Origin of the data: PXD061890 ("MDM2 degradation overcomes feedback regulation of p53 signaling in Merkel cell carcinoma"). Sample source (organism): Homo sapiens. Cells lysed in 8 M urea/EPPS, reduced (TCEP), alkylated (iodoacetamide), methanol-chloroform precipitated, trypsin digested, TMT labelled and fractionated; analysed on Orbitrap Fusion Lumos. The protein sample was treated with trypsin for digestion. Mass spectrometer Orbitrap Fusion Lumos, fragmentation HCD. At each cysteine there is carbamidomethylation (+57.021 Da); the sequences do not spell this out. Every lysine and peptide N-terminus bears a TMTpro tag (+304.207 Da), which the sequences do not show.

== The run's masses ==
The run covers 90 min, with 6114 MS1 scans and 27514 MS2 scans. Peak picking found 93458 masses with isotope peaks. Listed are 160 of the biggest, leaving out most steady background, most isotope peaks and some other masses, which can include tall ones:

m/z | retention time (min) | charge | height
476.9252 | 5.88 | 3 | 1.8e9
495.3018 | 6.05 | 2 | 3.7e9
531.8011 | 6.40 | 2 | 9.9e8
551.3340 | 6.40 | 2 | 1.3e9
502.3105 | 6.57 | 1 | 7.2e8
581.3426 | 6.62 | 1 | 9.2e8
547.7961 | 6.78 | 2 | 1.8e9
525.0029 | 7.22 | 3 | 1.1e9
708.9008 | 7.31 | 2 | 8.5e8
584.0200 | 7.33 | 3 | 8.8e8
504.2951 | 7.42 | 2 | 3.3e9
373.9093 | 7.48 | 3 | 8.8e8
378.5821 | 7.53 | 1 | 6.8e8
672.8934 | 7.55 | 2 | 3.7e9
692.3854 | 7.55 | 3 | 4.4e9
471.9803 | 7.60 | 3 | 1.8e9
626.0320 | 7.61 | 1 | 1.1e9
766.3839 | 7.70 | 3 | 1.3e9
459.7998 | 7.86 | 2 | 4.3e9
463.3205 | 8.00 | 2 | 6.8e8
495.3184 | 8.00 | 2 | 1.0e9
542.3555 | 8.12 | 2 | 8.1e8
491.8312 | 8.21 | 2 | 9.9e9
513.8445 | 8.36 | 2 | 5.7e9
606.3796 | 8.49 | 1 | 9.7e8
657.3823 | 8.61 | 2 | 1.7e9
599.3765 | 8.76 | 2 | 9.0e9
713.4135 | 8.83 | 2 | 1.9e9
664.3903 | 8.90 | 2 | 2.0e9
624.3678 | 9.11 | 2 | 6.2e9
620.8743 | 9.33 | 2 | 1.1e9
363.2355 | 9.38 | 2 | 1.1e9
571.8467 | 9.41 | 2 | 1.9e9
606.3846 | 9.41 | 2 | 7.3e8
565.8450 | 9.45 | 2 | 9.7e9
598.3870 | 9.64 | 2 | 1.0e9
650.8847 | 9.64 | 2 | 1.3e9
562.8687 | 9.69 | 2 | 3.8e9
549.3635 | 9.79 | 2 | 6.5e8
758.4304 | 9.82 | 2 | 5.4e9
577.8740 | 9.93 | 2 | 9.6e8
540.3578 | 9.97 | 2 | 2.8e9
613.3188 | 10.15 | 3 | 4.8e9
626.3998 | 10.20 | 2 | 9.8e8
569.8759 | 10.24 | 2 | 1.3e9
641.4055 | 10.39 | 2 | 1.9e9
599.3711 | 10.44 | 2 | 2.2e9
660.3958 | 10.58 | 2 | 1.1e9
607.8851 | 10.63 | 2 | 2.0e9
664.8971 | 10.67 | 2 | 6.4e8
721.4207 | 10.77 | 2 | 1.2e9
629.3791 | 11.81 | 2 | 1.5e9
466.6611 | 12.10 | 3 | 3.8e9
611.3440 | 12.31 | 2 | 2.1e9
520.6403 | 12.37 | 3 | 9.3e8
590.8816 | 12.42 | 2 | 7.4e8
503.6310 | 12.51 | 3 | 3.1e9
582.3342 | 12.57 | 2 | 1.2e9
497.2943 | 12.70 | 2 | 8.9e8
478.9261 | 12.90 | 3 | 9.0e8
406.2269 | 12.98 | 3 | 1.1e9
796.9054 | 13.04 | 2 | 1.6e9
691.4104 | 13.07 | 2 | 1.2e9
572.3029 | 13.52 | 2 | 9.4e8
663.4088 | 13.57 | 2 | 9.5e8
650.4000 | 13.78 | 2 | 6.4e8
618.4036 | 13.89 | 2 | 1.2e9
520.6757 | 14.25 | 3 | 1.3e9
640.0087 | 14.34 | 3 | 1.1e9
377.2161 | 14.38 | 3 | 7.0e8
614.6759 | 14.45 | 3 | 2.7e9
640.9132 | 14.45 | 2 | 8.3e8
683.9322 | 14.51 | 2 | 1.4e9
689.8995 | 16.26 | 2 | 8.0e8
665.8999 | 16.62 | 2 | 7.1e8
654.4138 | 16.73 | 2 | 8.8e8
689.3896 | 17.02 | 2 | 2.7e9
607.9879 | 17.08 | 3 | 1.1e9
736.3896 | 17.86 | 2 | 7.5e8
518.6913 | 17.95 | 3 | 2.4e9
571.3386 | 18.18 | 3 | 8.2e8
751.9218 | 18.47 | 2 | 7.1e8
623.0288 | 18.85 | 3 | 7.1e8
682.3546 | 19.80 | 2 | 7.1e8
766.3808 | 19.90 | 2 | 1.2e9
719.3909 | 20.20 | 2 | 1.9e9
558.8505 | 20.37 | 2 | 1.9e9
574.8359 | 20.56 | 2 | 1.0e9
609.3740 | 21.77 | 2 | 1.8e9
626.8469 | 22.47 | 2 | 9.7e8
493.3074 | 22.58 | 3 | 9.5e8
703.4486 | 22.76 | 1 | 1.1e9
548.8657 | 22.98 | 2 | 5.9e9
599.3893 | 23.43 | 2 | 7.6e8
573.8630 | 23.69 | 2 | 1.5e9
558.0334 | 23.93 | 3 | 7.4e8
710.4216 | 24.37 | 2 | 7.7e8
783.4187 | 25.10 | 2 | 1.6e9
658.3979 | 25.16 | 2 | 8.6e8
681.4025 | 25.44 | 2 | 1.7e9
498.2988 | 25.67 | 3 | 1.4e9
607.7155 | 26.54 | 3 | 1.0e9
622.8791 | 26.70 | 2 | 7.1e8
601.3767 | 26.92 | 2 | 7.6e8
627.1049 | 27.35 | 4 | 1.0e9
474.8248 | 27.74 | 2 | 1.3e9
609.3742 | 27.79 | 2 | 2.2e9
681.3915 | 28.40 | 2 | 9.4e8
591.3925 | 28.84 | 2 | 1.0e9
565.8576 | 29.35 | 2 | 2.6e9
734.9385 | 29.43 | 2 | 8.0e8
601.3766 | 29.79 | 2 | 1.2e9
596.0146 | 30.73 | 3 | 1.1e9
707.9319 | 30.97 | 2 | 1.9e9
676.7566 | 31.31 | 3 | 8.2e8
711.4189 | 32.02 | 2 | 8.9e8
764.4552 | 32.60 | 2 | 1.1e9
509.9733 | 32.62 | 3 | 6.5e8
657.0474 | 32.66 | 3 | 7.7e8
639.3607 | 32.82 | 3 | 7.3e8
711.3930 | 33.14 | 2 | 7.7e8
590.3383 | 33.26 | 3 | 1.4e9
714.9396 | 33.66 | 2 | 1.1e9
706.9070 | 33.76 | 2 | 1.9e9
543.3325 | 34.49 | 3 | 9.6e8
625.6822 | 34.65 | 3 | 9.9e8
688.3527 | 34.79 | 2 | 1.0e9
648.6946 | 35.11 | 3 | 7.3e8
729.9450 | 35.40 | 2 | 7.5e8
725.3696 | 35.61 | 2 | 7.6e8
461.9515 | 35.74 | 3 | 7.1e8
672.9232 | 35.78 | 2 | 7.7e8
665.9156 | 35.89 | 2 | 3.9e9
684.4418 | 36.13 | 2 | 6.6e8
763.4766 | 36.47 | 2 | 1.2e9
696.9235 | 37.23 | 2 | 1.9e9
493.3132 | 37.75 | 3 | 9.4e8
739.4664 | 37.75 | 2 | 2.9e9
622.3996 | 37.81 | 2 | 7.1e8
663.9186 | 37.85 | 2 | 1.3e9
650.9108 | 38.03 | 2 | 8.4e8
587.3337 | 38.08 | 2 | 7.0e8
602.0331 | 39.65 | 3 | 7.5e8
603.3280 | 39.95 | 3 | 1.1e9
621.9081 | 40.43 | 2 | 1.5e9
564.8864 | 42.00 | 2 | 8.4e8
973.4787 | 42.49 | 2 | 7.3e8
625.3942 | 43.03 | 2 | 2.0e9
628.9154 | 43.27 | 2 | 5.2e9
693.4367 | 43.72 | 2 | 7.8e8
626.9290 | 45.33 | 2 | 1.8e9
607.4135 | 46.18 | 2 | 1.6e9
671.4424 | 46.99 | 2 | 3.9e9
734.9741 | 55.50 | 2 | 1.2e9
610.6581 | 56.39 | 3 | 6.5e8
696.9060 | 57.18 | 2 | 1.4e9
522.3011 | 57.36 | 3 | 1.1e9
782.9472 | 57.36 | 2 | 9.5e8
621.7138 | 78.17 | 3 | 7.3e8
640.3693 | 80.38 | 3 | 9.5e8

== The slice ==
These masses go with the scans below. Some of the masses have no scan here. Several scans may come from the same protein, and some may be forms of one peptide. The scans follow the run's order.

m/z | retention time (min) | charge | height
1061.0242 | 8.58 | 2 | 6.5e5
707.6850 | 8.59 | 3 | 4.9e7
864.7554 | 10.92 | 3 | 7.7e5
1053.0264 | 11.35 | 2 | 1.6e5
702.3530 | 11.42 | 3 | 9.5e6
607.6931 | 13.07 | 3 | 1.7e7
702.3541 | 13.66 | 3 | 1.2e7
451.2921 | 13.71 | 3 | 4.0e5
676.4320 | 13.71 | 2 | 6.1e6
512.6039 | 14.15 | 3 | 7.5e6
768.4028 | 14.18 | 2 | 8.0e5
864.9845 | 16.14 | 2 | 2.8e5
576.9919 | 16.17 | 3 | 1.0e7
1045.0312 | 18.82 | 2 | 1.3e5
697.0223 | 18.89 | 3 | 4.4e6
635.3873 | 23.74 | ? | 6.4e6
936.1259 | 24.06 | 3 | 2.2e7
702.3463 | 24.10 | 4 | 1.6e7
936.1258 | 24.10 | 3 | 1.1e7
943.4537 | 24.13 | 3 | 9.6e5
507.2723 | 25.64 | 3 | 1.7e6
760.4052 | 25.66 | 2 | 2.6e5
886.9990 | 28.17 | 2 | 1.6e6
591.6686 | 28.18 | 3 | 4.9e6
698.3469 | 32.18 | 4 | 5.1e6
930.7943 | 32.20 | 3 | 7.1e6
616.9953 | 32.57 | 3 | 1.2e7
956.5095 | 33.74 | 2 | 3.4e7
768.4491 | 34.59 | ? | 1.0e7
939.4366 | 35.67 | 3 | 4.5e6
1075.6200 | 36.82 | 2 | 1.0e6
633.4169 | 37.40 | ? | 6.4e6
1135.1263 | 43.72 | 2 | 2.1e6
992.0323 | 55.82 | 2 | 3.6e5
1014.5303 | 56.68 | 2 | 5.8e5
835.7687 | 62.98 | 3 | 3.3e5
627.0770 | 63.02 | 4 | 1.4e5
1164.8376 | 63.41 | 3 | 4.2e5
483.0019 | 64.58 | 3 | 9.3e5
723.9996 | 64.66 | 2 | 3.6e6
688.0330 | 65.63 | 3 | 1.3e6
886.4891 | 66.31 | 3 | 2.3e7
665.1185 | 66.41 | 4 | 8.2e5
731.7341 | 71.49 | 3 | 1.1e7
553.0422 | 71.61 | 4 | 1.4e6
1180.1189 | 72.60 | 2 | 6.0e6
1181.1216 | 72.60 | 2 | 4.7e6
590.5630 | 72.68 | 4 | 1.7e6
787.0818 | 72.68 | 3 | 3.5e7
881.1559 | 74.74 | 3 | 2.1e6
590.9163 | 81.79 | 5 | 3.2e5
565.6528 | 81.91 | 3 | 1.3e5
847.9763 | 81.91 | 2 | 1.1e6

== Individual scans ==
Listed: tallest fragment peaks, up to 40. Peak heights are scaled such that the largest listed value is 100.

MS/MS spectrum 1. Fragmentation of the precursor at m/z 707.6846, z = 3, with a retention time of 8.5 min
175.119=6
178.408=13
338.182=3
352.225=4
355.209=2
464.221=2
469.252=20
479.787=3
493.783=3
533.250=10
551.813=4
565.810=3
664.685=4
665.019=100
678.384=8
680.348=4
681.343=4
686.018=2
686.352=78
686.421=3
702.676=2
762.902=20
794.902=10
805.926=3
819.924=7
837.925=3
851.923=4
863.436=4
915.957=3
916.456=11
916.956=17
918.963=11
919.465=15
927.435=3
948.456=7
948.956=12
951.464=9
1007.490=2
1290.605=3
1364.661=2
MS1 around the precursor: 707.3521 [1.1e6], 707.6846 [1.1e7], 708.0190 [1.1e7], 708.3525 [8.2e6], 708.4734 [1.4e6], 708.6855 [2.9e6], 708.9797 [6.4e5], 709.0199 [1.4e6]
Assignment: IERPGEGSPM[+15.9949]VDNPM[+15.9949]R (90%)
Source protein: E3 ubiquitin-protein ligase UHRF1 (UHRF1, Q96T88)
Assignments:
175.119 y1
352.225 b3²⁺
355.209 y3-CH4SO
469.252 y4-CH4SO
493.783 b6²⁺
533.250 y4
565.810 b8²⁺
686.352 precursor-CH4SO³⁺
686.421 b3-NH3
794.902 b12²⁺
851.923 b13²⁺
927.435 y8-CH4SO

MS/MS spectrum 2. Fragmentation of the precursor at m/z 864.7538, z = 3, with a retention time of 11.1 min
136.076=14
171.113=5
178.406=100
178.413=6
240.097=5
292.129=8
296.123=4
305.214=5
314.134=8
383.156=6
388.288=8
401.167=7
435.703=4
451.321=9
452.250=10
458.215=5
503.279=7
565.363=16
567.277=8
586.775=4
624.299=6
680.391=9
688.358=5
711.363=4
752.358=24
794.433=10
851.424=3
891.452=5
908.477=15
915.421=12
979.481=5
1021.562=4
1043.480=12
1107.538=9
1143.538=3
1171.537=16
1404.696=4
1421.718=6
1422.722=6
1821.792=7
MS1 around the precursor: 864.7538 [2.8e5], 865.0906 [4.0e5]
Assignment: M[+15.9949]N[+0.9840]GQYQQPTDSLNNDNK (99%)
Source protein: Ubiquitin carboxyl-terminal hydrolase 22 (USP22, Q9UPT9)
Assignments:
136.076 immonium Y
292.129 internal QY
296.123 internal PTD-H2O
305.214 whole tag
314.134 internal PTD
401.167 internal PTDS
451.321 y1
452.250 b1
503.279 b2-CH4SO
565.363 y2
567.277 b2
624.299 b3
680.391 y3
688.358 b4-CH4SO
711.363 y10²⁺
752.358 b4
794.433 y4
851.424 b5-CH4SO
891.452 y5-NH3
908.477 y5
915.421 b5
979.481 b6-CH4SO
1021.562 y6
1043.480 b6
1107.538 b7-CH4SO
1143.538 a7
1171.537 b7
1404.696 y10-NH3
1421.718 y10
1422.722 y10 isotope

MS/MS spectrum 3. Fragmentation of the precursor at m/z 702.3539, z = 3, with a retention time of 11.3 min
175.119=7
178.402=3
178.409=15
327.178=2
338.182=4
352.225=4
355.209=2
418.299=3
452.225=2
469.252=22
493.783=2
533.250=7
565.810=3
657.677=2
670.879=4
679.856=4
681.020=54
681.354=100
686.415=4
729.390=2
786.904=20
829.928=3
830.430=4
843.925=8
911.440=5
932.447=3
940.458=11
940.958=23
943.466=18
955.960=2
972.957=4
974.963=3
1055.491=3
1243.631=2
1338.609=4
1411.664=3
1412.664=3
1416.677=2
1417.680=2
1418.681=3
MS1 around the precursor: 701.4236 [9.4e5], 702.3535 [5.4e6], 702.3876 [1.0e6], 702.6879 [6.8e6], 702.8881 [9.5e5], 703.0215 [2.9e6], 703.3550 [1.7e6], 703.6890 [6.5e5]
Relative to scan 1, the neutral mass is about 15.99 Da lighter. The peaks in common include scan 1's b3²⁺, b6²⁺, b8²⁺, y1 and y4. Shifted by that mass, divided by the ion's charge: scan 1's b12²⁺ to 786.904, b13²⁺ to 843.925.
Assignment: IERPGEGSPMVDNPM[+15.9949]R (99%)
Source protein: E3 ubiquitin-protein ligase UHRF1 (UHRF1, Q96T88)
Assignments:
175.119 y1
352.225 b3²⁺
355.209 y3-CH4SO
418.299 b1
469.252 y4-CH4SO
493.783 b6²⁺
533.250 y4
565.810 b8²⁺
679.856 b10²⁺
681.020 precursor-CH4SO³⁺
681.354 precursor-CH4SO³⁺ isotope
686.415 b3-NH3
729.390 b11²⁺
786.904 b12²⁺
843.925 b13²⁺
911.440 y8-CH4SO
1055.491 y10-CH4SO
1338.609 y13-CH4SO

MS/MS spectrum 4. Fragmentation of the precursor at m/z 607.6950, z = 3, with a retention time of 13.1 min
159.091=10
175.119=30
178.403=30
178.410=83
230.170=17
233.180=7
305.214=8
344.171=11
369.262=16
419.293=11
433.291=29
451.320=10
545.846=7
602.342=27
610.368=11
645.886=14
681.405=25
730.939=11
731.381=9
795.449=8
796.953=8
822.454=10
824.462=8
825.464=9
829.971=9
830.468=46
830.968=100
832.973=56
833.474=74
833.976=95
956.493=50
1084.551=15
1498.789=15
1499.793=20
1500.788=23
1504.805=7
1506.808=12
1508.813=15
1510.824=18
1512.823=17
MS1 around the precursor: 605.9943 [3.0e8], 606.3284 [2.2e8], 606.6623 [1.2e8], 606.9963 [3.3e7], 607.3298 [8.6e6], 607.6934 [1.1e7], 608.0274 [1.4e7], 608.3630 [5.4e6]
Assignment: KQPQEAAVWR (99%)
Source protein: Prenylcysteine oxidase 1-like (PCYOX1L, Q8NBM8)
Assignments:
159.091 immonium W
175.119 y1
305.214 whole tag
344.171 y2-NH3
369.262 b1²⁺
433.291 b2²⁺
545.846 b4²⁺
602.342 y5
610.368 b5²⁺
645.886 b6²⁺
681.405 b7²⁺
730.939 b8²⁺
731.381 y6
956.493 y8
1084.551 y9

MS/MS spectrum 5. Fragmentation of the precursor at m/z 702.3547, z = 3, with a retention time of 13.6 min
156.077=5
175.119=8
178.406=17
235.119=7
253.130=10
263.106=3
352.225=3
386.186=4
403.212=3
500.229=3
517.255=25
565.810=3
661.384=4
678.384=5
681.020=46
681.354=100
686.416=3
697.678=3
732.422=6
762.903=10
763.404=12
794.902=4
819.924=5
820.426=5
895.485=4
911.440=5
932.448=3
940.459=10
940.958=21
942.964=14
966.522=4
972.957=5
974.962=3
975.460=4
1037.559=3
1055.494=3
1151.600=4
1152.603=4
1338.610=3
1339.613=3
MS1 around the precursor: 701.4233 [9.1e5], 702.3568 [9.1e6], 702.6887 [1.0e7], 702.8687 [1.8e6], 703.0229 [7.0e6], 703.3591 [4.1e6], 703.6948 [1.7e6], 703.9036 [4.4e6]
The same precursor as scan 3, but 2 min later. A modification may sit on another residue here, which would move the fragments between the two sites. Shared peaks include that scan's b3²⁺, b8²⁺ and y1.
Assignment: IERPGEGSPM[+15.9949]VDNPMR (90%)
Source protein: E3 ubiquitin-protein ligase UHRF1 (UHRF1, Q96T88)
Assignments:
175.119 y1
352.225 b3²⁺
386.186 y3-NH3
403.212 y3
500.229 y4-NH3
517.255 y4
565.810 b8²⁺
681.020 precursor-CH4SO³⁺
681.354 precursor-CH4SO³⁺ isotope
686.416 b3-NH3
794.902 b12²⁺
911.440 y8-CH4SO
1055.494 y10-CH4SO
1338.610 y13-CH4SO
1339.613 y13-CH4SO isotope

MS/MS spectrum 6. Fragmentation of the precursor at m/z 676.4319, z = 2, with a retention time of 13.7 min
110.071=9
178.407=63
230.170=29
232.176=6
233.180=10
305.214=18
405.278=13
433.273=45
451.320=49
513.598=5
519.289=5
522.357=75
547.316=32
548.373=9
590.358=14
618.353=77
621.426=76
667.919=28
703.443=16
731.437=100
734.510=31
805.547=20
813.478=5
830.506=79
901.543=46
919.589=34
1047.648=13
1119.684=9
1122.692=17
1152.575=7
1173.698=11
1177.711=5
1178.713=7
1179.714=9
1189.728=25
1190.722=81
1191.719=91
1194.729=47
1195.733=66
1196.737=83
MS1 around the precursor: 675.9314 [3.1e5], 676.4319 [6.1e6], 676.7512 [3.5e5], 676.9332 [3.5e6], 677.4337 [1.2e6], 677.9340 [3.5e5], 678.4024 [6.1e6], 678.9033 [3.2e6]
Assignment: QNAIVAK (99%)
Source protein: Protein BANP (BANP, Q8N9N5)
Assignments:
305.214 whole tag
405.278 a1
433.273 b1
451.320 y1
522.357 y2
547.316 b2
590.358 a3
618.353 b3
621.426 y3
667.919 precursor-NH3²⁺
703.443 a4
731.437 b4
734.510 y4
805.547 y5
813.478 b5-NH3
830.506 b5
901.543 b6
919.589 y6

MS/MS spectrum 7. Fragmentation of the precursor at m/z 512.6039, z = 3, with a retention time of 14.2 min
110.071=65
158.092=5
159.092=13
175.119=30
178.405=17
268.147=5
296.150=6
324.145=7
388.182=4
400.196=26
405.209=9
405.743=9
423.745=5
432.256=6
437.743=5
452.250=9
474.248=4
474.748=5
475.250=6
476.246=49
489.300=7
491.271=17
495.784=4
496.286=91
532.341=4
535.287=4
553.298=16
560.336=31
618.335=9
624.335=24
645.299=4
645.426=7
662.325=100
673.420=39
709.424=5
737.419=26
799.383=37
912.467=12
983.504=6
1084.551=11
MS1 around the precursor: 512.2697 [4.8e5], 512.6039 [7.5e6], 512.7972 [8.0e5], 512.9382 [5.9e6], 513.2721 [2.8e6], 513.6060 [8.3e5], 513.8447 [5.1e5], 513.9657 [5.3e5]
Assignment: M[+15.9949]TALHWATER (99%)
Source protein: GA-binding protein subunit beta-2 (GABPB2, Q8TAK5)
Assignments:
110.071 immonium H
158.092 y1-NH3
159.092 immonium W
175.119 y1
296.150 internal HW-CO
324.145 internal HW
388.182 y3-NH3
400.196 y6²⁺
405.209 y3
437.743 b5²⁺
452.250 b1
476.246 y4
489.300 b2-CH4SO
491.271 precursor-CH4SO³⁺
535.287 b2-H2O
553.298 b2
560.336 b3-CH4SO
624.335 b3
645.299 y5-NH3
662.325 y5
673.420 b4-CH4SO
709.424 a4
737.419 b4
799.383 y6
912.467 y7
983.504 y8
1084.551 y9

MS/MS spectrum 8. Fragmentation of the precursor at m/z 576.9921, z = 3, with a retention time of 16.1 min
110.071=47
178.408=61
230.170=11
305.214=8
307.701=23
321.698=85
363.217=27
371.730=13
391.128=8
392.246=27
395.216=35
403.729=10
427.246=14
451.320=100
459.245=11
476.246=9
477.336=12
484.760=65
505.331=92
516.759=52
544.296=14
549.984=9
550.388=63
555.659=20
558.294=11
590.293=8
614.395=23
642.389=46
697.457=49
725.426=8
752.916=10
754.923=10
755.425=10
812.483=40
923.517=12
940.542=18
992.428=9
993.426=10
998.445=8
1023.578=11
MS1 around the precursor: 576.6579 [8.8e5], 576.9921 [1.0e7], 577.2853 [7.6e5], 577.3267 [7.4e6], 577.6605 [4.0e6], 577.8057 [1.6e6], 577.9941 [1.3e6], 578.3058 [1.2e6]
Assignment: SLHM[+15.9949]QDFVK (99%)
Source protein: Prenylcysteine oxidase 1-like (PCYOX1L, Q8NBM8)
Assignments:
110.071 immonium H
305.214 whole tag
321.698 b3²⁺
391.128 internal M[+15.9949]QD
392.246 b1
395.216 b4²⁺
451.320 y1
459.245 b5²⁺
477.336 a2
505.331 b2
516.759 b6²⁺
544.296 y6²⁺
550.388 y2
555.659 precursor-CH4SO³⁺
590.293 b7²⁺
614.395 a3
642.389 b3
697.457 y3
725.426 b4-CH4SO
812.483 y4
923.517 y5-NH3
940.542 y5
1023.578 y6-CH4SO

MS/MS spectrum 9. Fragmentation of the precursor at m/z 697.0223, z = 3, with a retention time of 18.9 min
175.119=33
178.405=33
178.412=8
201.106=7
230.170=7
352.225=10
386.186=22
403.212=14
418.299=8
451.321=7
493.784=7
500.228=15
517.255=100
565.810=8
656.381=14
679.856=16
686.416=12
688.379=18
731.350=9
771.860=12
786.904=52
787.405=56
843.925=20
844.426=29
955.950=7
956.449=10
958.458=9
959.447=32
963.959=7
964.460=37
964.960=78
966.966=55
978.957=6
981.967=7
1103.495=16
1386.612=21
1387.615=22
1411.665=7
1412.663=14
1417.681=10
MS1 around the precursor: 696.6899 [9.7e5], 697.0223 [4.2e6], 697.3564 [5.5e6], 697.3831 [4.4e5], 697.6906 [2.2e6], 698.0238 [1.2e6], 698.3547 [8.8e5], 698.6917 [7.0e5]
Against scan 3, the neutral mass is about 15.99 Da lighter. The peaks in common include scan 3's b1, b3²⁺, b6²⁺, b8²⁺, b10²⁺, b12²⁺, b13²⁺ and y1. Shifted by that mass: scan 3's y4 to 517.255.
Assignment: IERPGEGSPMVDNPMR (99%)
Source protein: E3 ubiquitin-protein ligase UHRF1 (UHRF1, Q96T88)
Assignments:
175.119 y1
352.225 b3²⁺
386.186 y3-NH3
403.212 y3
418.299 b1
493.784 b6²⁺
500.228 y4-NH3
517.255 y4
565.810 b8²⁺
679.856 b10²⁺
686.416 b3-NH3
731.350 y6
771.860 y14²⁺
786.904 b12²⁺
787.405 b12²⁺ isotope
843.925 b13²⁺
844.426 b13²⁺ isotope
959.447 y8
1103.495 y10
1386.612 y13
1387.615 y13 isotope

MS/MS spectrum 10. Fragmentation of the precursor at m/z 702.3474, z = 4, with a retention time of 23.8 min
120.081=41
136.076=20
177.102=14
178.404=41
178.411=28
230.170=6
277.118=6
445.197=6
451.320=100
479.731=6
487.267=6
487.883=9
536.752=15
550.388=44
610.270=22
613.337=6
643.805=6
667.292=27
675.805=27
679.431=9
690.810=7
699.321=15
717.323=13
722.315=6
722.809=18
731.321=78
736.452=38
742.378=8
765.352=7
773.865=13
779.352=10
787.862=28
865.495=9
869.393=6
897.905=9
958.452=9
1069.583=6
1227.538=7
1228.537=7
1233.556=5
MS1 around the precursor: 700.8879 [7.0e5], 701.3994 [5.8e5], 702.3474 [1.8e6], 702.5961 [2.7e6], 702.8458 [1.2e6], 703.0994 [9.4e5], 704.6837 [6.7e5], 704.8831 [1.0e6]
Assignment: GNHETDNM[+15.9949]NQIYGFEGEVK (99%)
Source protein: Serine/threonine-protein phosphatase 5 (PPP5C, P53041)
Assignments:
120.081 immonium F
136.076 immonium Y
277.118 internal FE
451.320 y1
479.731 b6²⁺
536.752 b7²⁺
550.388 y2
610.270 b8²⁺
613.337 b3
667.292 b9²⁺
679.431 y3
722.315 b10-H2O²⁺
722.809 b10-NH3²⁺
731.321 b10²⁺
736.452 y4
742.378 b4
779.352 b11-NH3²⁺
787.862 b11²⁺
865.495 y5
869.393 b12²⁺
897.905 b13²⁺
958.452 b6
1069.583 y7

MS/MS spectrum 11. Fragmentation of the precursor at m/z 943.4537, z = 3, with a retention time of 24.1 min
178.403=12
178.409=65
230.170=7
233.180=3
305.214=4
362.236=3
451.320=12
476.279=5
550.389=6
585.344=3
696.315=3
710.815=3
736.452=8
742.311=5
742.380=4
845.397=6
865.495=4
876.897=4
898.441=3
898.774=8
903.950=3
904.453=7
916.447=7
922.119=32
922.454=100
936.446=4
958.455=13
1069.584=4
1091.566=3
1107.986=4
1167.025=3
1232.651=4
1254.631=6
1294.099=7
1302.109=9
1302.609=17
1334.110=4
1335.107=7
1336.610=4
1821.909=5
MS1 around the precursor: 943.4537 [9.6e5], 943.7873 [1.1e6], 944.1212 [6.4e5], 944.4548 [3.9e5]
Assignment: unknown

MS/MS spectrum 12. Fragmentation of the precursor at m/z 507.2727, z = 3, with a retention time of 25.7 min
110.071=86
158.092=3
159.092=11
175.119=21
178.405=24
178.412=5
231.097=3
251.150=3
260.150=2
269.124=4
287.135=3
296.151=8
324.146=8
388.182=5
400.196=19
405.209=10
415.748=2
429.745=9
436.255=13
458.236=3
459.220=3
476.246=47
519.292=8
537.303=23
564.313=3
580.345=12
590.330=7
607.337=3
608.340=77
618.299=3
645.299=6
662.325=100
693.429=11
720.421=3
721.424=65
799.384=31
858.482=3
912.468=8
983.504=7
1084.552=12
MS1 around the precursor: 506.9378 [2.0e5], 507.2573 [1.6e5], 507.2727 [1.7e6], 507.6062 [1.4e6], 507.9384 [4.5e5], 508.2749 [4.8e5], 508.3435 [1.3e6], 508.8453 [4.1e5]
Against scan 7, the neutral mass is about 15.99 Da lighter. Recurring here: that scan's y3, y4, y5, y6, y6²⁺, y7, y8 and y9. Shifted by that mass, divided by the ion's charge: scan 7's b1 to 436.255, b2 to 537.303, b3 to 608.340, b4 to 721.424, b5²⁺ to 429.745.
Assignment: MTALHWATER (99%)
Source protein: GA-binding protein subunit beta-2 (GABPB2, Q8TAK5)
Assignments:
110.071 immonium H
158.092 y1-NH3
159.092 immonium W
175.119 y1
231.097 internal TE
251.150 internal LH
287.135 y2-NH3
296.151 internal HW-CO
324.146 internal HW
388.182 y3-NH3
400.196 y6²⁺
405.209 y3
429.745 b5²⁺
436.255 b1
458.236 y4-H2O
459.220 y4-NH3
476.246 y4
519.292 b2-H2O
537.303 b2
580.345 a3
590.330 b3-H2O
608.340 b3
645.299 y5-NH3
662.325 y5
693.429 a4
721.424 b4
799.384 y6
858.482 b5
912.468 y7
983.504 y8
1084.552 y9

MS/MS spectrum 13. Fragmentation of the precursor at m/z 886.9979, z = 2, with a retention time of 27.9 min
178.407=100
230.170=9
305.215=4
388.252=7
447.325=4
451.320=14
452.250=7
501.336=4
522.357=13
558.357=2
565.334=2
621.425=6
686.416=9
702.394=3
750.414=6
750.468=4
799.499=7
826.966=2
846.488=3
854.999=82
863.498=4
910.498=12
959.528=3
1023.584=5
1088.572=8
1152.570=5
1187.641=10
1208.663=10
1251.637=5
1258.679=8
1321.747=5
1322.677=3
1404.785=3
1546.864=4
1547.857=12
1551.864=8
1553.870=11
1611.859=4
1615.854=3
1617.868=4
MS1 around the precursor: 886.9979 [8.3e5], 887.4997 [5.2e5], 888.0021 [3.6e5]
Assignment: M[+15.9949]IGQICEVAK (99%)
Source protein: Tuberin (TSC2, P49815)
Assignments:
305.215 whole tag
451.320 y1
452.250 b1
501.336 b2-CH4SO
522.357 y2
558.357 b3-CH4SO
565.334 b2
621.425 y3
686.416 b4-CH4SO
750.414 b4
750.468 y4
799.499 b5-CH4SO
854.999 precursor-CH4SO²⁺
863.498 b5
910.498 y5
959.528 b6-CH4SO
1023.584 y6
1088.572 b7-CH4SO
1152.570 b7
1187.641 b8-CH4SO
1208.663 y8
1251.637 b8
1258.679 b9-CH4SO
1321.747 y9
1322.677 b9

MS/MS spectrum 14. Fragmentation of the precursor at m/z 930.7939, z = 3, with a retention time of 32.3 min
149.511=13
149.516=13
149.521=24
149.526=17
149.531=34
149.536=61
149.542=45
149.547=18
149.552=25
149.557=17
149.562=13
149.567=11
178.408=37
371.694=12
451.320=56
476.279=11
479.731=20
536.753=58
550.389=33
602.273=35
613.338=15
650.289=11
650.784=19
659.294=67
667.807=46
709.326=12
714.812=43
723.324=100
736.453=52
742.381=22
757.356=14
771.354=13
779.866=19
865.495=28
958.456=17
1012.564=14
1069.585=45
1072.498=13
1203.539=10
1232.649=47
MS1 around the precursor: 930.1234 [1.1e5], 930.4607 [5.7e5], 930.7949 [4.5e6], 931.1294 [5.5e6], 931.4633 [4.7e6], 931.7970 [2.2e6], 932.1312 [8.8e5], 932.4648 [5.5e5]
Against scan 10, the neutral mass is about 16.00 Da lighter. The peaks in common include that scan's b6, b6²⁺, b7²⁺, y1, y2, y4, y5 and y7. Shifted by that mass, divided by the ion's charge: scan 10's b8²⁺ to 602.273, b9²⁺ to 659.294, b10²⁺ to 723.324, b11²⁺ to 779.866.
Assignment: GNHETDNMNQIYGFEGEVK (99%)
Source protein: Serine/threonine-protein phosphatase 5 (PPP5C, P53041)
Assignments:
371.694 b4²⁺
451.320 y1
476.279 b2
479.731 b6²⁺
536.753 b7²⁺
550.389 y2
602.273 b8²⁺
613.338 b3
650.289 b9-H2O²⁺
650.784 b9-NH3²⁺
659.294 b9²⁺
714.812 b10-NH3²⁺
723.324 b10²⁺
736.453 y4
742.381 b4
771.354 b11-NH3²⁺
779.866 b11²⁺
865.495 y5
958.456 b6
1012.564 y6
1069.585 y7
1072.498 b7
1203.539 b8
1232.649 y8

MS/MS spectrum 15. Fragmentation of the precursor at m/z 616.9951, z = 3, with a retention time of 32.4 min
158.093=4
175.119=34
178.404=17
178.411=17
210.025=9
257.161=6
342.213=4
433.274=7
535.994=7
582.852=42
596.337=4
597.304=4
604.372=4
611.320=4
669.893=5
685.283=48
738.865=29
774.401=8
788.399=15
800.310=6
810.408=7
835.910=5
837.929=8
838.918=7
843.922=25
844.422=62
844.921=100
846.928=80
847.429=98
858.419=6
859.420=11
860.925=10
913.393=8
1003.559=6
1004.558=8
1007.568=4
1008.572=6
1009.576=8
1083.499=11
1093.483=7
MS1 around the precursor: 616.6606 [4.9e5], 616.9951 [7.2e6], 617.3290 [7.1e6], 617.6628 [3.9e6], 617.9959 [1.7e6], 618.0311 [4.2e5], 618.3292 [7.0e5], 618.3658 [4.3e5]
Assignment: unidentified

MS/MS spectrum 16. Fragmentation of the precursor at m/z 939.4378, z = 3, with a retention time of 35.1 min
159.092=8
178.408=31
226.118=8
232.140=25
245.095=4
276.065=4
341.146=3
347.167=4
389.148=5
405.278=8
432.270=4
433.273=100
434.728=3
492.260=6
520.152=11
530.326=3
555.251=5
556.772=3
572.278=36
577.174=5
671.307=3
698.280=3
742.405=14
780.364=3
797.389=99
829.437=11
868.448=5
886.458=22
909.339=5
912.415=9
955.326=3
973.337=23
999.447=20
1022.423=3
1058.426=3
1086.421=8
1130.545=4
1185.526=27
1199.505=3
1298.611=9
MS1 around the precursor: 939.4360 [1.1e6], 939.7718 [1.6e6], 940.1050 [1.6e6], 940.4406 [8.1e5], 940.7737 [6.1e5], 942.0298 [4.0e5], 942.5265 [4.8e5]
Assignment: QPPDSGPM[+15.9949]CDLLWSDPQPQN[+0.9840]GR (98%)
Source protein: Serine/threonine-protein phosphatase 5 (PPP5C, P53041)
Assignments:
159.092 immonium W
226.118 internal PQ
232.140 y2
245.095 internal PM[+15.9949]
276.065 internal CD
341.146 internal DPQ
347.167 y3
389.148 internal CDL
405.278 a1
433.273 b1
520.152 internal PM[+15.9949]CD
530.326 b2
555.251 y5-NH3
572.278 y5
742.405 b4
780.364 y7-NH3
797.389 y7
829.437 b5
868.448 b6-H2O
886.458 b6
912.415 y8
999.447 y9
1130.545 b8
1185.526 y10
1298.611 y11

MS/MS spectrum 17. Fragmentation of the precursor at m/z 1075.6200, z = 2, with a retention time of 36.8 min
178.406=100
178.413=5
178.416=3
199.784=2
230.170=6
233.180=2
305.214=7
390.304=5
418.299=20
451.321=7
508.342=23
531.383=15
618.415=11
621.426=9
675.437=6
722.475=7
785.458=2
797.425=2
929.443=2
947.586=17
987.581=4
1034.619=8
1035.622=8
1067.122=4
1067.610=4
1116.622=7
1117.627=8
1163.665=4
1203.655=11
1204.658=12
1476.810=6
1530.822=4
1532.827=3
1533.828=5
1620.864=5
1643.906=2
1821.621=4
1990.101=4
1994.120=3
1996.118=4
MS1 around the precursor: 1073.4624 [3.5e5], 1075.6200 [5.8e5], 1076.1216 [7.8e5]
Assignment: LLSGPSQESPQTLGK (99%)
Source protein: DNA-binding protein REPIN1 (REPIN1, Q9BWE0)
Assignments:
305.214 whole tag
390.304 a1
418.299 b1
451.321 y1
508.342 y2
531.383 b2
618.415 b3
621.426 y3
675.437 b4
722.475 y4
947.586 y6
987.581 b7
1034.619 y7
1035.622 y7 isotope
1116.622 b8
1117.627 b8 isotope
1163.665 y8
1203.655 b9
1204.658 b9 isotope
1532.827 y12
1533.828 y12 isotope

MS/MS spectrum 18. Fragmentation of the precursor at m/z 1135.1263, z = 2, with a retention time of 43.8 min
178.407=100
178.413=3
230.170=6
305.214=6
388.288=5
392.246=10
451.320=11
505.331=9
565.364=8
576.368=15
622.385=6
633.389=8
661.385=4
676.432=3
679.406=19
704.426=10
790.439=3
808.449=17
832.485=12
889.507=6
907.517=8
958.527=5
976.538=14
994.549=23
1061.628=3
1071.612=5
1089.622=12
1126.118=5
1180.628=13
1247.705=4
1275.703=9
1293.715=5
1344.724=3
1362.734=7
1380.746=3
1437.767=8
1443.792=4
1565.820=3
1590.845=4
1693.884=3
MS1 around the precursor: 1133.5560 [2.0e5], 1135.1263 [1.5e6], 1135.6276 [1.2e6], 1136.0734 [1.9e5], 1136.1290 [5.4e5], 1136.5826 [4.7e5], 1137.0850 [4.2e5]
Assignment: SLAGAQGSLWSVEGGNK (99%)
Source protein: Prenylcysteine oxidase 1-like (PCYOX1L, Q8NBM8)
Assignments:
305.214 whole tag
392.246 b1
451.320 y1
505.331 b2
565.364 y2
576.368 b3
622.385 y3
633.389 b4
676.432 a5
679.406 y4
704.426 b5
790.439 y5-H2O
808.449 y5
832.485 b6
889.507 b7
907.517 y6
958.527 b8-H2O
976.538 b8
994.549 y7
1061.628 a9
1071.612 b9-H2O
1089.622 b9
1126.118 precursor-H2O²⁺
1180.628 y8
1247.705 a10
1275.703 b10
1293.715 y9
1344.724 b11-H2O
1362.734 b11
1380.746 y10
1437.767 y11
1443.792 b12-H2O
1565.820 y12
1590.845 b13
1693.884 y14

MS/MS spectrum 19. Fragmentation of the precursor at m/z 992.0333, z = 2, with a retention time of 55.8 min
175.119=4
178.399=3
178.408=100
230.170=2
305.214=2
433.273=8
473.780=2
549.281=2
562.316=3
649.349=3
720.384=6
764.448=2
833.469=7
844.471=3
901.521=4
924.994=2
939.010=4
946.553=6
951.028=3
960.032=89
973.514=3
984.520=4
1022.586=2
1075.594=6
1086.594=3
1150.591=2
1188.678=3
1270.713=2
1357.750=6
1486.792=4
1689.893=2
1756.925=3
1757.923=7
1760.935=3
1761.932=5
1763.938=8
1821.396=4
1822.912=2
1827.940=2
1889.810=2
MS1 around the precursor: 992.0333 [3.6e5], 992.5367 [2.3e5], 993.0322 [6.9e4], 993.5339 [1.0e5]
Assignment: QESALIELM[+15.9949]VCTIR (99%)
Source protein: Cohesin subunit SA-1 (STAG1, Q8WVM7)
Assignments:
175.119 y1
305.214 whole tag
433.273 b1
549.281 y4
562.316 b2
649.349 b3
720.384 b4
833.469 b5
844.471 y7-CH4SO
946.553 b6
960.032 precursor-CH4SO²⁺
973.514 y8-CH4SO
1075.594 b7
1086.594 y9-CH4SO
1150.591 y9
1188.678 b8
1270.713 y11-CH4SO
1357.750 y12-CH4SO
1486.792 y13-CH4SO

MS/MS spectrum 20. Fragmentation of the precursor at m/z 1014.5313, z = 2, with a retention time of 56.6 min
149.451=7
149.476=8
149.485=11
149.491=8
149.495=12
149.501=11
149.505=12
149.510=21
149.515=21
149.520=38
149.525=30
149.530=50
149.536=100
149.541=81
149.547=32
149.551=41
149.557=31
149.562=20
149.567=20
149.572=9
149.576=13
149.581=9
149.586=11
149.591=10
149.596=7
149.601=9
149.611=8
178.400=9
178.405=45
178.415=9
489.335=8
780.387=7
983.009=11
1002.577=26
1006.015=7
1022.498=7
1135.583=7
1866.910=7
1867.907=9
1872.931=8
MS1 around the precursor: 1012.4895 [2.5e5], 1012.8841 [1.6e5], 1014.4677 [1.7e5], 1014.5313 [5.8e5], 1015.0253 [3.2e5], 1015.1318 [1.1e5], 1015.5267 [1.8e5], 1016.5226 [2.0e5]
Assignment: TNEMLLNFNNLSSAR (60%)
Source protein: KxDL motif-containing protein 1 (KXD1, Q9BQD3), if the peptide is right
Assignments:
780.387 b4
1006.015 precursor-NH3²⁺
1022.498 y9
1135.583 y10

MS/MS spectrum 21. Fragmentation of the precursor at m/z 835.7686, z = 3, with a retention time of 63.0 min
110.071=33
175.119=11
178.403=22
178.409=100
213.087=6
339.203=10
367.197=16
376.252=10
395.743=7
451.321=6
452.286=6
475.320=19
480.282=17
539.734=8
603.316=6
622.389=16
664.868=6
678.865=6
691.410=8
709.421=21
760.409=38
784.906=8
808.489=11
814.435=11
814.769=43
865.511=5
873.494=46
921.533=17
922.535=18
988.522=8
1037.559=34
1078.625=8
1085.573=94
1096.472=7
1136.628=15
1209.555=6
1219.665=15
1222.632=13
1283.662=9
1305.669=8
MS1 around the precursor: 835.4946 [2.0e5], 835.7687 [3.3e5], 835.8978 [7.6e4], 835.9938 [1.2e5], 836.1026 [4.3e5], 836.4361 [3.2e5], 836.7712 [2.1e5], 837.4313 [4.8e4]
Assignment: AVFSVGGDVM[+15.9949]HPDIPNNFLR (99%)
Source protein: AP-4 complex subunit epsilon-1 (AP4E1, Q9UPM8)
Assignments:
110.071 immonium H
175.119 y1
213.087 internal PD
376.252 b1
475.320 b2
622.389 b3
691.410 b4-H2O
709.421 b4
760.409 y6
808.489 b5
814.435 precursor-CH4SO³⁺
865.511 b6
873.494 y7
922.535 b7
988.522 y8
1037.559 b8
1085.573 y9
1136.628 b9
1219.665 b10-CH4SO
1222.632 y10
1283.662 b10
1305.669 y11-CH4SO

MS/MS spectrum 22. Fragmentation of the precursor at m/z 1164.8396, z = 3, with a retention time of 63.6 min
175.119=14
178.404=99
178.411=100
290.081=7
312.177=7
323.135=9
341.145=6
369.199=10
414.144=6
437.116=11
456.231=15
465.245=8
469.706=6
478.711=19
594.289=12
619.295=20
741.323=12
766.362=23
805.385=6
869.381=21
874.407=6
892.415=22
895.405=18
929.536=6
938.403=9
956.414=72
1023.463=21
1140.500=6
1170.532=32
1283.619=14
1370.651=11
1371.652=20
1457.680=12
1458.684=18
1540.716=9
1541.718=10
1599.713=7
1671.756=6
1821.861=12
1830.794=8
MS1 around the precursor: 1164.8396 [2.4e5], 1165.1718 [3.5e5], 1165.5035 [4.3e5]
Assignment: CEM[+15.9949]QSPSSCLVCEM[+15.9949]SSLFQEFYSGHR (99%)
Source protein: Ubiquitin carboxyl-terminal hydrolase 22 (USP22, Q9UPT9)
Assignments:
175.119 y1
290.081 internal CE
312.177 y2
369.199 y3
437.116 internal CEM[+15.9949]
456.231 y4
465.245 b1
594.289 b2
619.295 y5
741.323 b3
766.362 y6
805.385 b4-CH4SO
869.381 b4
892.415 b5-CH4SO
895.405 y7
938.403 b5-H2O
956.414 b5
1023.463 y8
1140.500 b7
1170.532 y9
1283.619 y10
1370.651 y11
1457.680 y12
1458.684 y12 isotope
1540.716 y13-CH4SO
1541.718 y13-CH4SO isotope
1599.713 b11

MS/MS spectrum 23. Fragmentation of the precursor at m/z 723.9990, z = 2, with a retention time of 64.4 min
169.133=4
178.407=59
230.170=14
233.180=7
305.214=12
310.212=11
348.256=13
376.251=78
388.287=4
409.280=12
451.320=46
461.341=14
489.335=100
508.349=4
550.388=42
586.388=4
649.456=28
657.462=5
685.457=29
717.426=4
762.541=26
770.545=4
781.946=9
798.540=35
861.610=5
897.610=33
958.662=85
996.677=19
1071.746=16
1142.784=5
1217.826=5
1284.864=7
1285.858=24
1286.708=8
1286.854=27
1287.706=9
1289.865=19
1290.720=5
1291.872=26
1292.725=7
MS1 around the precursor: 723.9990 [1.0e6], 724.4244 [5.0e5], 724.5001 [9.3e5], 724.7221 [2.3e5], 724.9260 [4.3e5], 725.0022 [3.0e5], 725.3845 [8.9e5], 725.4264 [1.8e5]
Assignment: ALPVLVVK (99%)
Source protein: Tuberin (TSC2, P49815)
Assignments:
305.214 whole tag
310.212 internal LPV
348.256 a1
376.251 b1
409.280 internal PVLV
451.320 y1
461.341 a2
489.335 b2
508.349 internal PVLVV
550.388 y2
586.388 b3
649.456 y3
657.462 a4
685.457 b4
762.541 y4
770.545 a5
798.540 b5
861.610 y5
897.610 b6
958.662 y6
996.677 b7
1071.746 y7

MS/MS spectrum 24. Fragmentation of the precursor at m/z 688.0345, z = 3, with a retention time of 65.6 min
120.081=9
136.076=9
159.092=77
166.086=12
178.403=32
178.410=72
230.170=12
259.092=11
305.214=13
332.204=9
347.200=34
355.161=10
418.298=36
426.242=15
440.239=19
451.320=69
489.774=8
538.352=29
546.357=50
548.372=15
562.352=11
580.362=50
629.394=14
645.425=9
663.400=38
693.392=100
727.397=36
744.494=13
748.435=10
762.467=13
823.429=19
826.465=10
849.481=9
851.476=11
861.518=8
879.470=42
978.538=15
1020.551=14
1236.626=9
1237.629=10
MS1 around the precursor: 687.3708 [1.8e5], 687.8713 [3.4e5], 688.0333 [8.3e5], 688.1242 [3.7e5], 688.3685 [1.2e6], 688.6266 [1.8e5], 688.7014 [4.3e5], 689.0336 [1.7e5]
Assignment: LQM[+15.9949]WVEEVM[+15.9949]EK (99%)
Source protein: Prenylcysteine oxidase 1-like (PCYOX1L, Q8NBM8)
Assignments:
159.092 immonium W
259.092 internal EE
305.214 whole tag
418.298 b1
451.320 y1
546.357 b2
562.352 y2-H2O
580.362 y2
629.394 b3-CH4SO
663.400 y3-CH4SO
693.392 b3
727.397 y3
762.467 y4-CH4SO
826.465 y4
851.476 a4
879.470 b4
978.538 b5
1020.551 y6-CH4SO
1236.626 b7
1237.629 b7 isotope

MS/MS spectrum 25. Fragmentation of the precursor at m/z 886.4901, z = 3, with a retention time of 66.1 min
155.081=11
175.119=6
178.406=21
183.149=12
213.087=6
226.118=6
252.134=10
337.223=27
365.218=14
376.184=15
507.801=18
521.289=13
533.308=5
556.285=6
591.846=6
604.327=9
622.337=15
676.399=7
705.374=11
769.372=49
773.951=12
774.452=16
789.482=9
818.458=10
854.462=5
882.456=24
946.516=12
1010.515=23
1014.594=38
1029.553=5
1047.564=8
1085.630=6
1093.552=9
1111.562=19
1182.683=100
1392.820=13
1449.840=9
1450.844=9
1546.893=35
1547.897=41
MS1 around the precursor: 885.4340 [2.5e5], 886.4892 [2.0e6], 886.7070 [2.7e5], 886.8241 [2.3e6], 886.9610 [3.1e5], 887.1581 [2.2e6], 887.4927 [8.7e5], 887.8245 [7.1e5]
Assignment: TDTM[+15.9949]IQTPGPLPAPQLTSTVLR (99%)
Source protein: Cohesin subunit SA-1 (STAG1, Q8WVM7)
Assignments:
155.081 internal PG
175.119 y1
226.118 internal PQ
252.134 internal PGP
365.218 internal PGPL
507.801 y9²⁺
521.289 b2
533.308 internal PGPLPA
591.846 y11²⁺
604.327 b3-H2O
622.337 b3
676.399 y6
705.374 b4-CH4SO
769.372 b4
773.951 y15²⁺
774.452 y15²⁺ isotope
789.482 y7
818.458 b5-CH4SO
854.462 a5
882.456 b5
946.516 b6-CH4SO
1010.515 b6
1014.594 y9
1047.564 b7-CH4SO
1085.630 y10
1093.552 b7-H2O
1111.562 b7
1182.683 y11
1392.820 y13
1449.840 y14
1450.844 y14 isotope
1546.893 y15
1547.897 y15 isotope

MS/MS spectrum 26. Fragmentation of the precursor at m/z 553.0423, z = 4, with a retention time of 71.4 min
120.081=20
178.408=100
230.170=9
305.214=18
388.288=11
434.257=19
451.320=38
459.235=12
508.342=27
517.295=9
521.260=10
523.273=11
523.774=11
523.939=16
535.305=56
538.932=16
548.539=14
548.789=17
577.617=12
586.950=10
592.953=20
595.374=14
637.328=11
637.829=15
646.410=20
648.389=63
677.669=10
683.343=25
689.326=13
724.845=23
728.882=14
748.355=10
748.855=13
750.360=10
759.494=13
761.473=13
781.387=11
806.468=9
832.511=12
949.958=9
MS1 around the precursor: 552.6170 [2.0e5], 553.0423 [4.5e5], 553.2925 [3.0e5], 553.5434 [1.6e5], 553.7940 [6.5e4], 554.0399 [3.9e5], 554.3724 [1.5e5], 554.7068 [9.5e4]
Assignment: ETIIAFAWEPNGSK + a calcium ion in place of two protons (+37.947 Da) (site open) (90%)
Source protein: Eukaryotic translation initiation factor 3 subunit B (EIF3B, P55884)
Assignments:
120.081 immonium F
305.214 whole tag
434.257 b1
451.320 y1
517.295 b2-H2O
535.305 b2
548.539 precursor-H2O⁴⁺
548.789 precursor-NH3⁴⁺
595.374 y3
648.389 b3
689.326 y9²⁺
724.845 y10²⁺
761.473 b4
781.387 y11²⁺
806.468 y5
832.511 b5

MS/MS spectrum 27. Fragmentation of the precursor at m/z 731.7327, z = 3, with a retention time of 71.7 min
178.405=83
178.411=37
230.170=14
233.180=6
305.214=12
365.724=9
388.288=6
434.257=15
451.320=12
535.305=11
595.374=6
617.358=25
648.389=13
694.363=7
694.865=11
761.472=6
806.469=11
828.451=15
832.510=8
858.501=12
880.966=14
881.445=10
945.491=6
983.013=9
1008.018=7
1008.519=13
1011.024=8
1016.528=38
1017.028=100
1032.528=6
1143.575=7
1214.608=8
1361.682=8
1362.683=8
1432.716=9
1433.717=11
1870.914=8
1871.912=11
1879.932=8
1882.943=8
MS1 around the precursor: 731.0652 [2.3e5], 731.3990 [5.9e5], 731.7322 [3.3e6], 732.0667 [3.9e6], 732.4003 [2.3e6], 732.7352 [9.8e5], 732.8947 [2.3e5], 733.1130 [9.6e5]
Relative to scan 26, this peptide measures about 15.96 Da lighter. Shared peaks include that scan's b1, b2, b3, b4, b5, y1, y3 and y5.
Assignment: ETIIAFAWEPNGSK + a sodium ion in place of a proton (+21.982 Da) (site open) (90%)
Source protein: Eukaryotic translation initiation factor 3 subunit B (EIF3B, P55884)
Assignments:
305.214 whole tag
434.257 b1
451.320 y1
535.305 b2
595.374 y3
648.389 b3
761.472 b4
806.469 y5
832.510 b5
1143.575 y7
1214.608 y8
1361.682 y9
1362.683 y9 isotope
1432.716 y10
1433.717 y10 isotope

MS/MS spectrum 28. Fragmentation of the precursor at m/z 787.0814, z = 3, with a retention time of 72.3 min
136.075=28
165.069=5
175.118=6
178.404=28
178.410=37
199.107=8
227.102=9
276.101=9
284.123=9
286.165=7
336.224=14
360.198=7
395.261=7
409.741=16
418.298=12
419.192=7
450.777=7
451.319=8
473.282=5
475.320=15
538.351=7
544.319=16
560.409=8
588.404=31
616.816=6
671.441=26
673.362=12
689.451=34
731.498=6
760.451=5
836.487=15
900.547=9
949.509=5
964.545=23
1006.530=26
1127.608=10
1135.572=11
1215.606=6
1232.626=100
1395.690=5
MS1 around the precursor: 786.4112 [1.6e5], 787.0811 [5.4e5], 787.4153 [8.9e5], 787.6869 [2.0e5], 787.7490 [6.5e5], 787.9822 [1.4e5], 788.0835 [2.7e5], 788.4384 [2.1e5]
Assignment: LGLTM[+15.9949]QYPEGYLEALANR (99%)
Source protein: E3 ubiquitin-protein ligase UHRF1 (UHRF1, Q96T88)
Assignments:
136.075 immonium Y
175.118 y1
199.107 internal PE-CO
227.102 internal PE
276.101 internal M[+15.9949]Q
284.123 internal PEG
360.198 y3
418.298 b1
473.282 y4
475.320 b2
544.319 y5
560.409 a3
588.404 b3
616.816 y11²⁺
671.441 b4-H2O
673.362 y6
689.451 b4
836.487 b5
900.547 b6-CH4SO
949.509 y8
964.545 b6
1006.530 y9
1127.608 b7
1135.572 y10
1215.606 y11-NH3
1232.626 y11
1395.690 y12

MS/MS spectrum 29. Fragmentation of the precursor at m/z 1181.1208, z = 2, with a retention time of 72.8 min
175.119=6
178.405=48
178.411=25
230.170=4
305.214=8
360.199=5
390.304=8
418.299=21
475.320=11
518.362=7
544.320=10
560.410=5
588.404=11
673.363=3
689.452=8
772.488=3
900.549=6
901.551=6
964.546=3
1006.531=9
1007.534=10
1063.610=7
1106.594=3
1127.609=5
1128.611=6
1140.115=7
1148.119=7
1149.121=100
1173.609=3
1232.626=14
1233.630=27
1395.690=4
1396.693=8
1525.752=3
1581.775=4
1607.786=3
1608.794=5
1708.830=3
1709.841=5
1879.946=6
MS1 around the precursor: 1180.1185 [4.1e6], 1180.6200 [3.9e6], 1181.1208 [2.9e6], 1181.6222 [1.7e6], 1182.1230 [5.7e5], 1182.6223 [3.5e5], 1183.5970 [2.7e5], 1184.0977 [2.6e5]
Assignment: LGLTM[+15.9949]QYPEGYLEALANR isolated at M+2 (99%)
Source protein: E3 ubiquitin-protein ligase UHRF1 (UHRF1, Q96T88)
Assignments:
175.119 y1
305.214 whole tag
360.199 y3
390.304 a1
418.299 b1
475.320 b2
544.320 y5
560.410 a3
588.404 b3
673.363 y6
689.452 b4
772.488 b5-CH4SO
900.549 b6-CH4SO
901.551 b6-CH4SO isotope
964.546 b6
1006.531 y9
1007.534 y9 isotope
1063.610 b7-CH4SO
1127.609 b7
1128.611 b7 isotope
1148.119 precursor-CH4SO²⁺
1232.626 y11
1233.630 y11 isotope
1395.690 y12
1396.693 y12 isotope

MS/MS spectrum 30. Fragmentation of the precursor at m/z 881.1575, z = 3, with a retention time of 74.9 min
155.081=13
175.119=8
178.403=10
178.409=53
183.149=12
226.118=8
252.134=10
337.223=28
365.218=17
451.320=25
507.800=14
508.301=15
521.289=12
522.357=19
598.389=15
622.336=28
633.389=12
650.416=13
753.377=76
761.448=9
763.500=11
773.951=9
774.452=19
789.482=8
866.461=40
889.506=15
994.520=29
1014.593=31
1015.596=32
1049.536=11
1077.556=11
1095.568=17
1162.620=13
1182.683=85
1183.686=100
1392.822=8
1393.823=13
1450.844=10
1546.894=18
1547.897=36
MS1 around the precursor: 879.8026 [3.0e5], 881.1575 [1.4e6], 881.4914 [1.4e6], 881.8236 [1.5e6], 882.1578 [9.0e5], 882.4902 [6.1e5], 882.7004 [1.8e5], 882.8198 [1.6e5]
Relative to scan 25, the neutral mass is about 16.00 Da lighter. Recurring here: scan 25's y1, y7, y9, y9²⁺, y11, y13, y15 and y15²⁺. Shifted by that mass: that scan's b4 to 753.377, b5 to 866.461, b6 to 994.520, b7 to 1095.568.
Assignment: TDTMIQTPGPLPAPQLTSTVLR (99%)
Source protein: Cohesin subunit SA-1 (STAG1, Q8WVM7)
Assignments:
155.081 internal PG
175.119 y1
226.118 internal PQ
252.134 internal PGP
365.218 internal PGPL
507.800 y9²⁺
508.301 y9²⁺ isotope
521.289 b2
622.336 b3
753.377 b4
773.951 y15²⁺
789.482 y7
866.461 b5
994.520 b6
1014.593 y9
1015.596 y9 isotope
1077.556 b7-H2O
1095.568 b7
1182.683 y11
1183.686 y11 isotope
1392.822 y13
1393.823 y13 isotope
1546.894 y15

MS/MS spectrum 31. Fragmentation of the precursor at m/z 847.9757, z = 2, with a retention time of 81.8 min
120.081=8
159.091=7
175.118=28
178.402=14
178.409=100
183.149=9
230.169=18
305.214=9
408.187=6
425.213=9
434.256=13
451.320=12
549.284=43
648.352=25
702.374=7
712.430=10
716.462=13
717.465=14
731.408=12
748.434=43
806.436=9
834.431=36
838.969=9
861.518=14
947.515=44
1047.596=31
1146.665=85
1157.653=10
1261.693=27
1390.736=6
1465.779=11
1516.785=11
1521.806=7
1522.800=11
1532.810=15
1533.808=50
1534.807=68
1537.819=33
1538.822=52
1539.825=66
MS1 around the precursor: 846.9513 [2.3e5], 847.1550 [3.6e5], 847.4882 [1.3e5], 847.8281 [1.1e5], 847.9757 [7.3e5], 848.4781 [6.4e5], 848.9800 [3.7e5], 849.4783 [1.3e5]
Assignment: EDVWLPLISYR (99%)
Source protein: Cohesin subunit SA-1 (STAG1, Q8WVM7)
Assignments:
159.091 immonium W
175.118 y1
305.214 whole tag
408.187 y3-NH3
425.213 y3
434.256 b1
549.284 b2
648.352 b3
731.408 y6-NH3
748.434 y6
806.436 a4
834.431 b4
838.969 precursor-H2O²⁺
861.518 y7
947.515 b5
1047.596 y8
1146.665 y9
1157.653 b7
1261.693 y10

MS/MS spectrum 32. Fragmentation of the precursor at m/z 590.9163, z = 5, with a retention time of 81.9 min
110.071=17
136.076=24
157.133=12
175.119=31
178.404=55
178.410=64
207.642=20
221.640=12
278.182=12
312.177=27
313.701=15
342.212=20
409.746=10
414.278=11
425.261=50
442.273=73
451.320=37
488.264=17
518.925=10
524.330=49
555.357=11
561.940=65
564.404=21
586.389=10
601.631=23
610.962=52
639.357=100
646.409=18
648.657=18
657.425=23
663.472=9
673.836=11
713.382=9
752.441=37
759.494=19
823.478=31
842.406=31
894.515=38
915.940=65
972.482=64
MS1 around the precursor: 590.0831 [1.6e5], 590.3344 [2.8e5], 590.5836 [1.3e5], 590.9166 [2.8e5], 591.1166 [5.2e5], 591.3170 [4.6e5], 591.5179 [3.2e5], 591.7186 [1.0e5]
Assignment: HLAGYEQQDAHEFLIAALDVLHR (99%)
Source protein: Ubiquitin carboxyl-terminal hydrolase 22 (USP22, Q9UPT9)
Assignments:
110.071 immonium H
136.076 immonium Y
175.119 y1
221.640 b1²⁺
278.182 b2²⁺
312.177 y2
313.701 b3²⁺
342.212 b4²⁺
414.278 a1
425.261 y3
442.273 b1
488.264 b6²⁺
518.925 b11³⁺
524.330 y4
555.357 b2
561.940 b12³⁺
610.962 b13³⁺
639.357 y5
648.657 b14³⁺
673.836 b9²⁺
752.441 y6
823.478 y7
842.406 b12²⁺
894.515 y8
915.940 b13²⁺
972.482 b14²⁺

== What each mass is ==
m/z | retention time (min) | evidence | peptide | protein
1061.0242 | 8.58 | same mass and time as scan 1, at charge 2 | IERPGEGSPM[+15.9949]VDNPM[+15.9949]R | UHRF1
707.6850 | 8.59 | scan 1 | IERPGEGSPM[+15.9949]VDNPM[+15.9949]R | UHRF1
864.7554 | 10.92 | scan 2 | M[+15.9949]N[+0.9840]GQYQQPTDSLNNDNK | USP22
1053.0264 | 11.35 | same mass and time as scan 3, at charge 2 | IERPGEGSPMVDNPM[+15.9949]R | UHRF1
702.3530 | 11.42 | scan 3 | IERPGEGSPMVDNPM[+15.9949]R | UHRF1
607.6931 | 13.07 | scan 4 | KQPQEAAVWR | PCYOX1L
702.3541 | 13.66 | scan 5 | IERPGEGSPM[+15.9949]VDNPMR | UHRF1
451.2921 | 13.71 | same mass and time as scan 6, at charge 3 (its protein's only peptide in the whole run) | QNAIVAK | BANP (rests on one peptide)
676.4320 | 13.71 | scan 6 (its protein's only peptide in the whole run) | QNAIVAK | BANP (rests on one peptide)
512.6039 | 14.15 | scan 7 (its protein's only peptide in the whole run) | M[+15.9949]TALHWATER | GABPB2 (rests on one peptide)
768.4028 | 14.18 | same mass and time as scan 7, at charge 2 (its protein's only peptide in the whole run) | M[+15.9949]TALHWATER | GABPB2 (rests on one peptide)
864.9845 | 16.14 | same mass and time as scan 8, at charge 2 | SLHM[+15.9949]QDFVK | PCYOX1L
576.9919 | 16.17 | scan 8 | SLHM[+15.9949]QDFVK | PCYOX1L
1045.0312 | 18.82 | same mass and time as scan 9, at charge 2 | IERPGEGSPMVDNPMR | UHRF1
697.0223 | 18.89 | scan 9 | IERPGEGSPMVDNPMR | UHRF1
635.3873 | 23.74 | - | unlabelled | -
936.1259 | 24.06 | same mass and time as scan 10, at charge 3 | GNHETDNM[+15.9949]NQIYGFEGEVK | PPP5C
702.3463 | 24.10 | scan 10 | GNHETDNM[+15.9949]NQIYGFEGEVK | PPP5C
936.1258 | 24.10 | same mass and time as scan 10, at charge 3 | GNHETDNM[+15.9949]NQIYGFEGEVK | PPP5C
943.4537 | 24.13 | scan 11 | unlabelled | -
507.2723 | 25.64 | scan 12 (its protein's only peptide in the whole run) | MTALHWATER | GABPB2 (rests on one peptide)
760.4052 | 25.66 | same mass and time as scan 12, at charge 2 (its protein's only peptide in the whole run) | MTALHWATER | GABPB2 (rests on one peptide)
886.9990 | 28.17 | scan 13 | M[+15.9949]IGQICEVAK | TSC2
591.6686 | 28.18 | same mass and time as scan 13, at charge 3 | M[+15.9949]IGQICEVAK | TSC2
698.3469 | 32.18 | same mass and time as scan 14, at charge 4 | GNHETDNMNQIYGFEGEVK | PPP5C
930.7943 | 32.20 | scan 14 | GNHETDNMNQIYGFEGEVK | PPP5C
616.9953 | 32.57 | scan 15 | unlabelled | -
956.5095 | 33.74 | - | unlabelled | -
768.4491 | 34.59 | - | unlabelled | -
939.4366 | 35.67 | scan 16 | QPPDSGPM[+15.9949]CDLLWSDPQPQN[+0.9840]GR | PPP5C
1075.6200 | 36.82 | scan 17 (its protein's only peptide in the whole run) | LLSGPSQESPQTLGK | REPIN1 (rests on one peptide)
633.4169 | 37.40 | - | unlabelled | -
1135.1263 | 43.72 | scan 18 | SLAGAQGSLWSVEGGNK | PCYOX1L
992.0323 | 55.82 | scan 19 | QESALIELM[+15.9949]VCTIR | STAG1
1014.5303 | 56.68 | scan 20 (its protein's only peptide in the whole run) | TNEMLLNFNNLSSAR (uncertain) | KXD1, if the peptide is right (rests on one peptide)
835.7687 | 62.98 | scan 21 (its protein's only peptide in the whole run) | AVFSVGGDVM[+15.9949]HPDIPNNFLR | AP4E1 (rests on one peptide)
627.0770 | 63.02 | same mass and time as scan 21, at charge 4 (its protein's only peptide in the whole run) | AVFSVGGDVM[+15.9949]HPDIPNNFLR | AP4E1 (rests on one peptide)
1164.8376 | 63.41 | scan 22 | CEM[+15.9949]QSPSSCLVCEM[+15.9949]SSLFQEFYSGHR | USP22
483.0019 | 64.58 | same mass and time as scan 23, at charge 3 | ALPVLVVK | TSC2
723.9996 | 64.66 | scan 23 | ALPVLVVK | TSC2
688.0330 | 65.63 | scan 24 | LQM[+15.9949]WVEEVM[+15.9949]EK | PCYOX1L
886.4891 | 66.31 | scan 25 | TDTM[+15.9949]IQTPGPLPAPQLTSTVLR | STAG1
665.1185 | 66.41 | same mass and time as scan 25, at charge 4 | TDTM[+15.9949]IQTPGPLPAPQLTSTVLR | STAG1
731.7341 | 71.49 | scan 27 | ETIIAFAWEPNGSK + a sodium ion in place of a proton (+21.982 Da) (site open) | EIF3B
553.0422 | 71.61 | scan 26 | ETIIAFAWEPNGSK plus a calcium ion in place of two protons (+37.947 Da), site not determined | EIF3B
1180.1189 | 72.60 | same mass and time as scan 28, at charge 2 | LGLTM[+15.9949]QYPEGYLEALANR | UHRF1
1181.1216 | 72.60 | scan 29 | LGLTM[+15.9949]QYPEGYLEALANR isolated at M+2 | UHRF1
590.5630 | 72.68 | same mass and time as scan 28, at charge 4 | LGLTM[+15.9949]QYPEGYLEALANR | UHRF1
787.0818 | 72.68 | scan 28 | LGLTM[+15.9949]QYPEGYLEALANR | UHRF1
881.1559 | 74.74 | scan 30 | TDTMIQTPGPLPAPQLTSTVLR | STAG1
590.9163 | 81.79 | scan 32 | HLAGYEQQDAHEFLIAALDVLHR | USP22
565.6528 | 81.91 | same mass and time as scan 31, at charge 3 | EDVWLPLISYR | STAG1
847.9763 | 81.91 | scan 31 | EDVWLPLISYR | STAG1

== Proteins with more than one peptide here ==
- Scans 1, 3, 5, 9, 28 and 29: 2 peptides of E3 ubiquitin-protein ligase UHRF1 (UHRF1, Q96T88). These scans cover residues 280-295 and 601-618 of its 793 residues.
- Scans 2, 22 and 32: 3 peptides of Ubiquitin carboxyl-terminal hydrolase 22 (USP22, Q9UPT9). These scans cover residues 211-236, 254-276 and 446-462 of its 525 residues.
- Scans 4, 8, 18 and 24: 4 peptides of Prenylcysteine oxidase 1-like (PCYOX1L, Q8NBM8). These scans cover residues 88-96, 144-154, 231-247 and 386-395 of its 494 residues.
- Scans 10, 14 and 16: 2 peptides of Serine/threonine-protein phosphatase 5 (PPP5C, P53041). These scans cover residues 302-320 and 374-395 of its 499 residues.
- Scans 13 and 23: 2 peptides of Tuberin (TSC2, P49815). These scans cover residues 60-69 and 822-829 of its 1807 residues.
- Scans 19, 25, 30 and 31: 3 peptides of Cohesin subunit SA-1 (STAG1, Q8WVM7). These scans cover residues 521-534, 1039-1049 and 1102-1123 of its 1258 residues.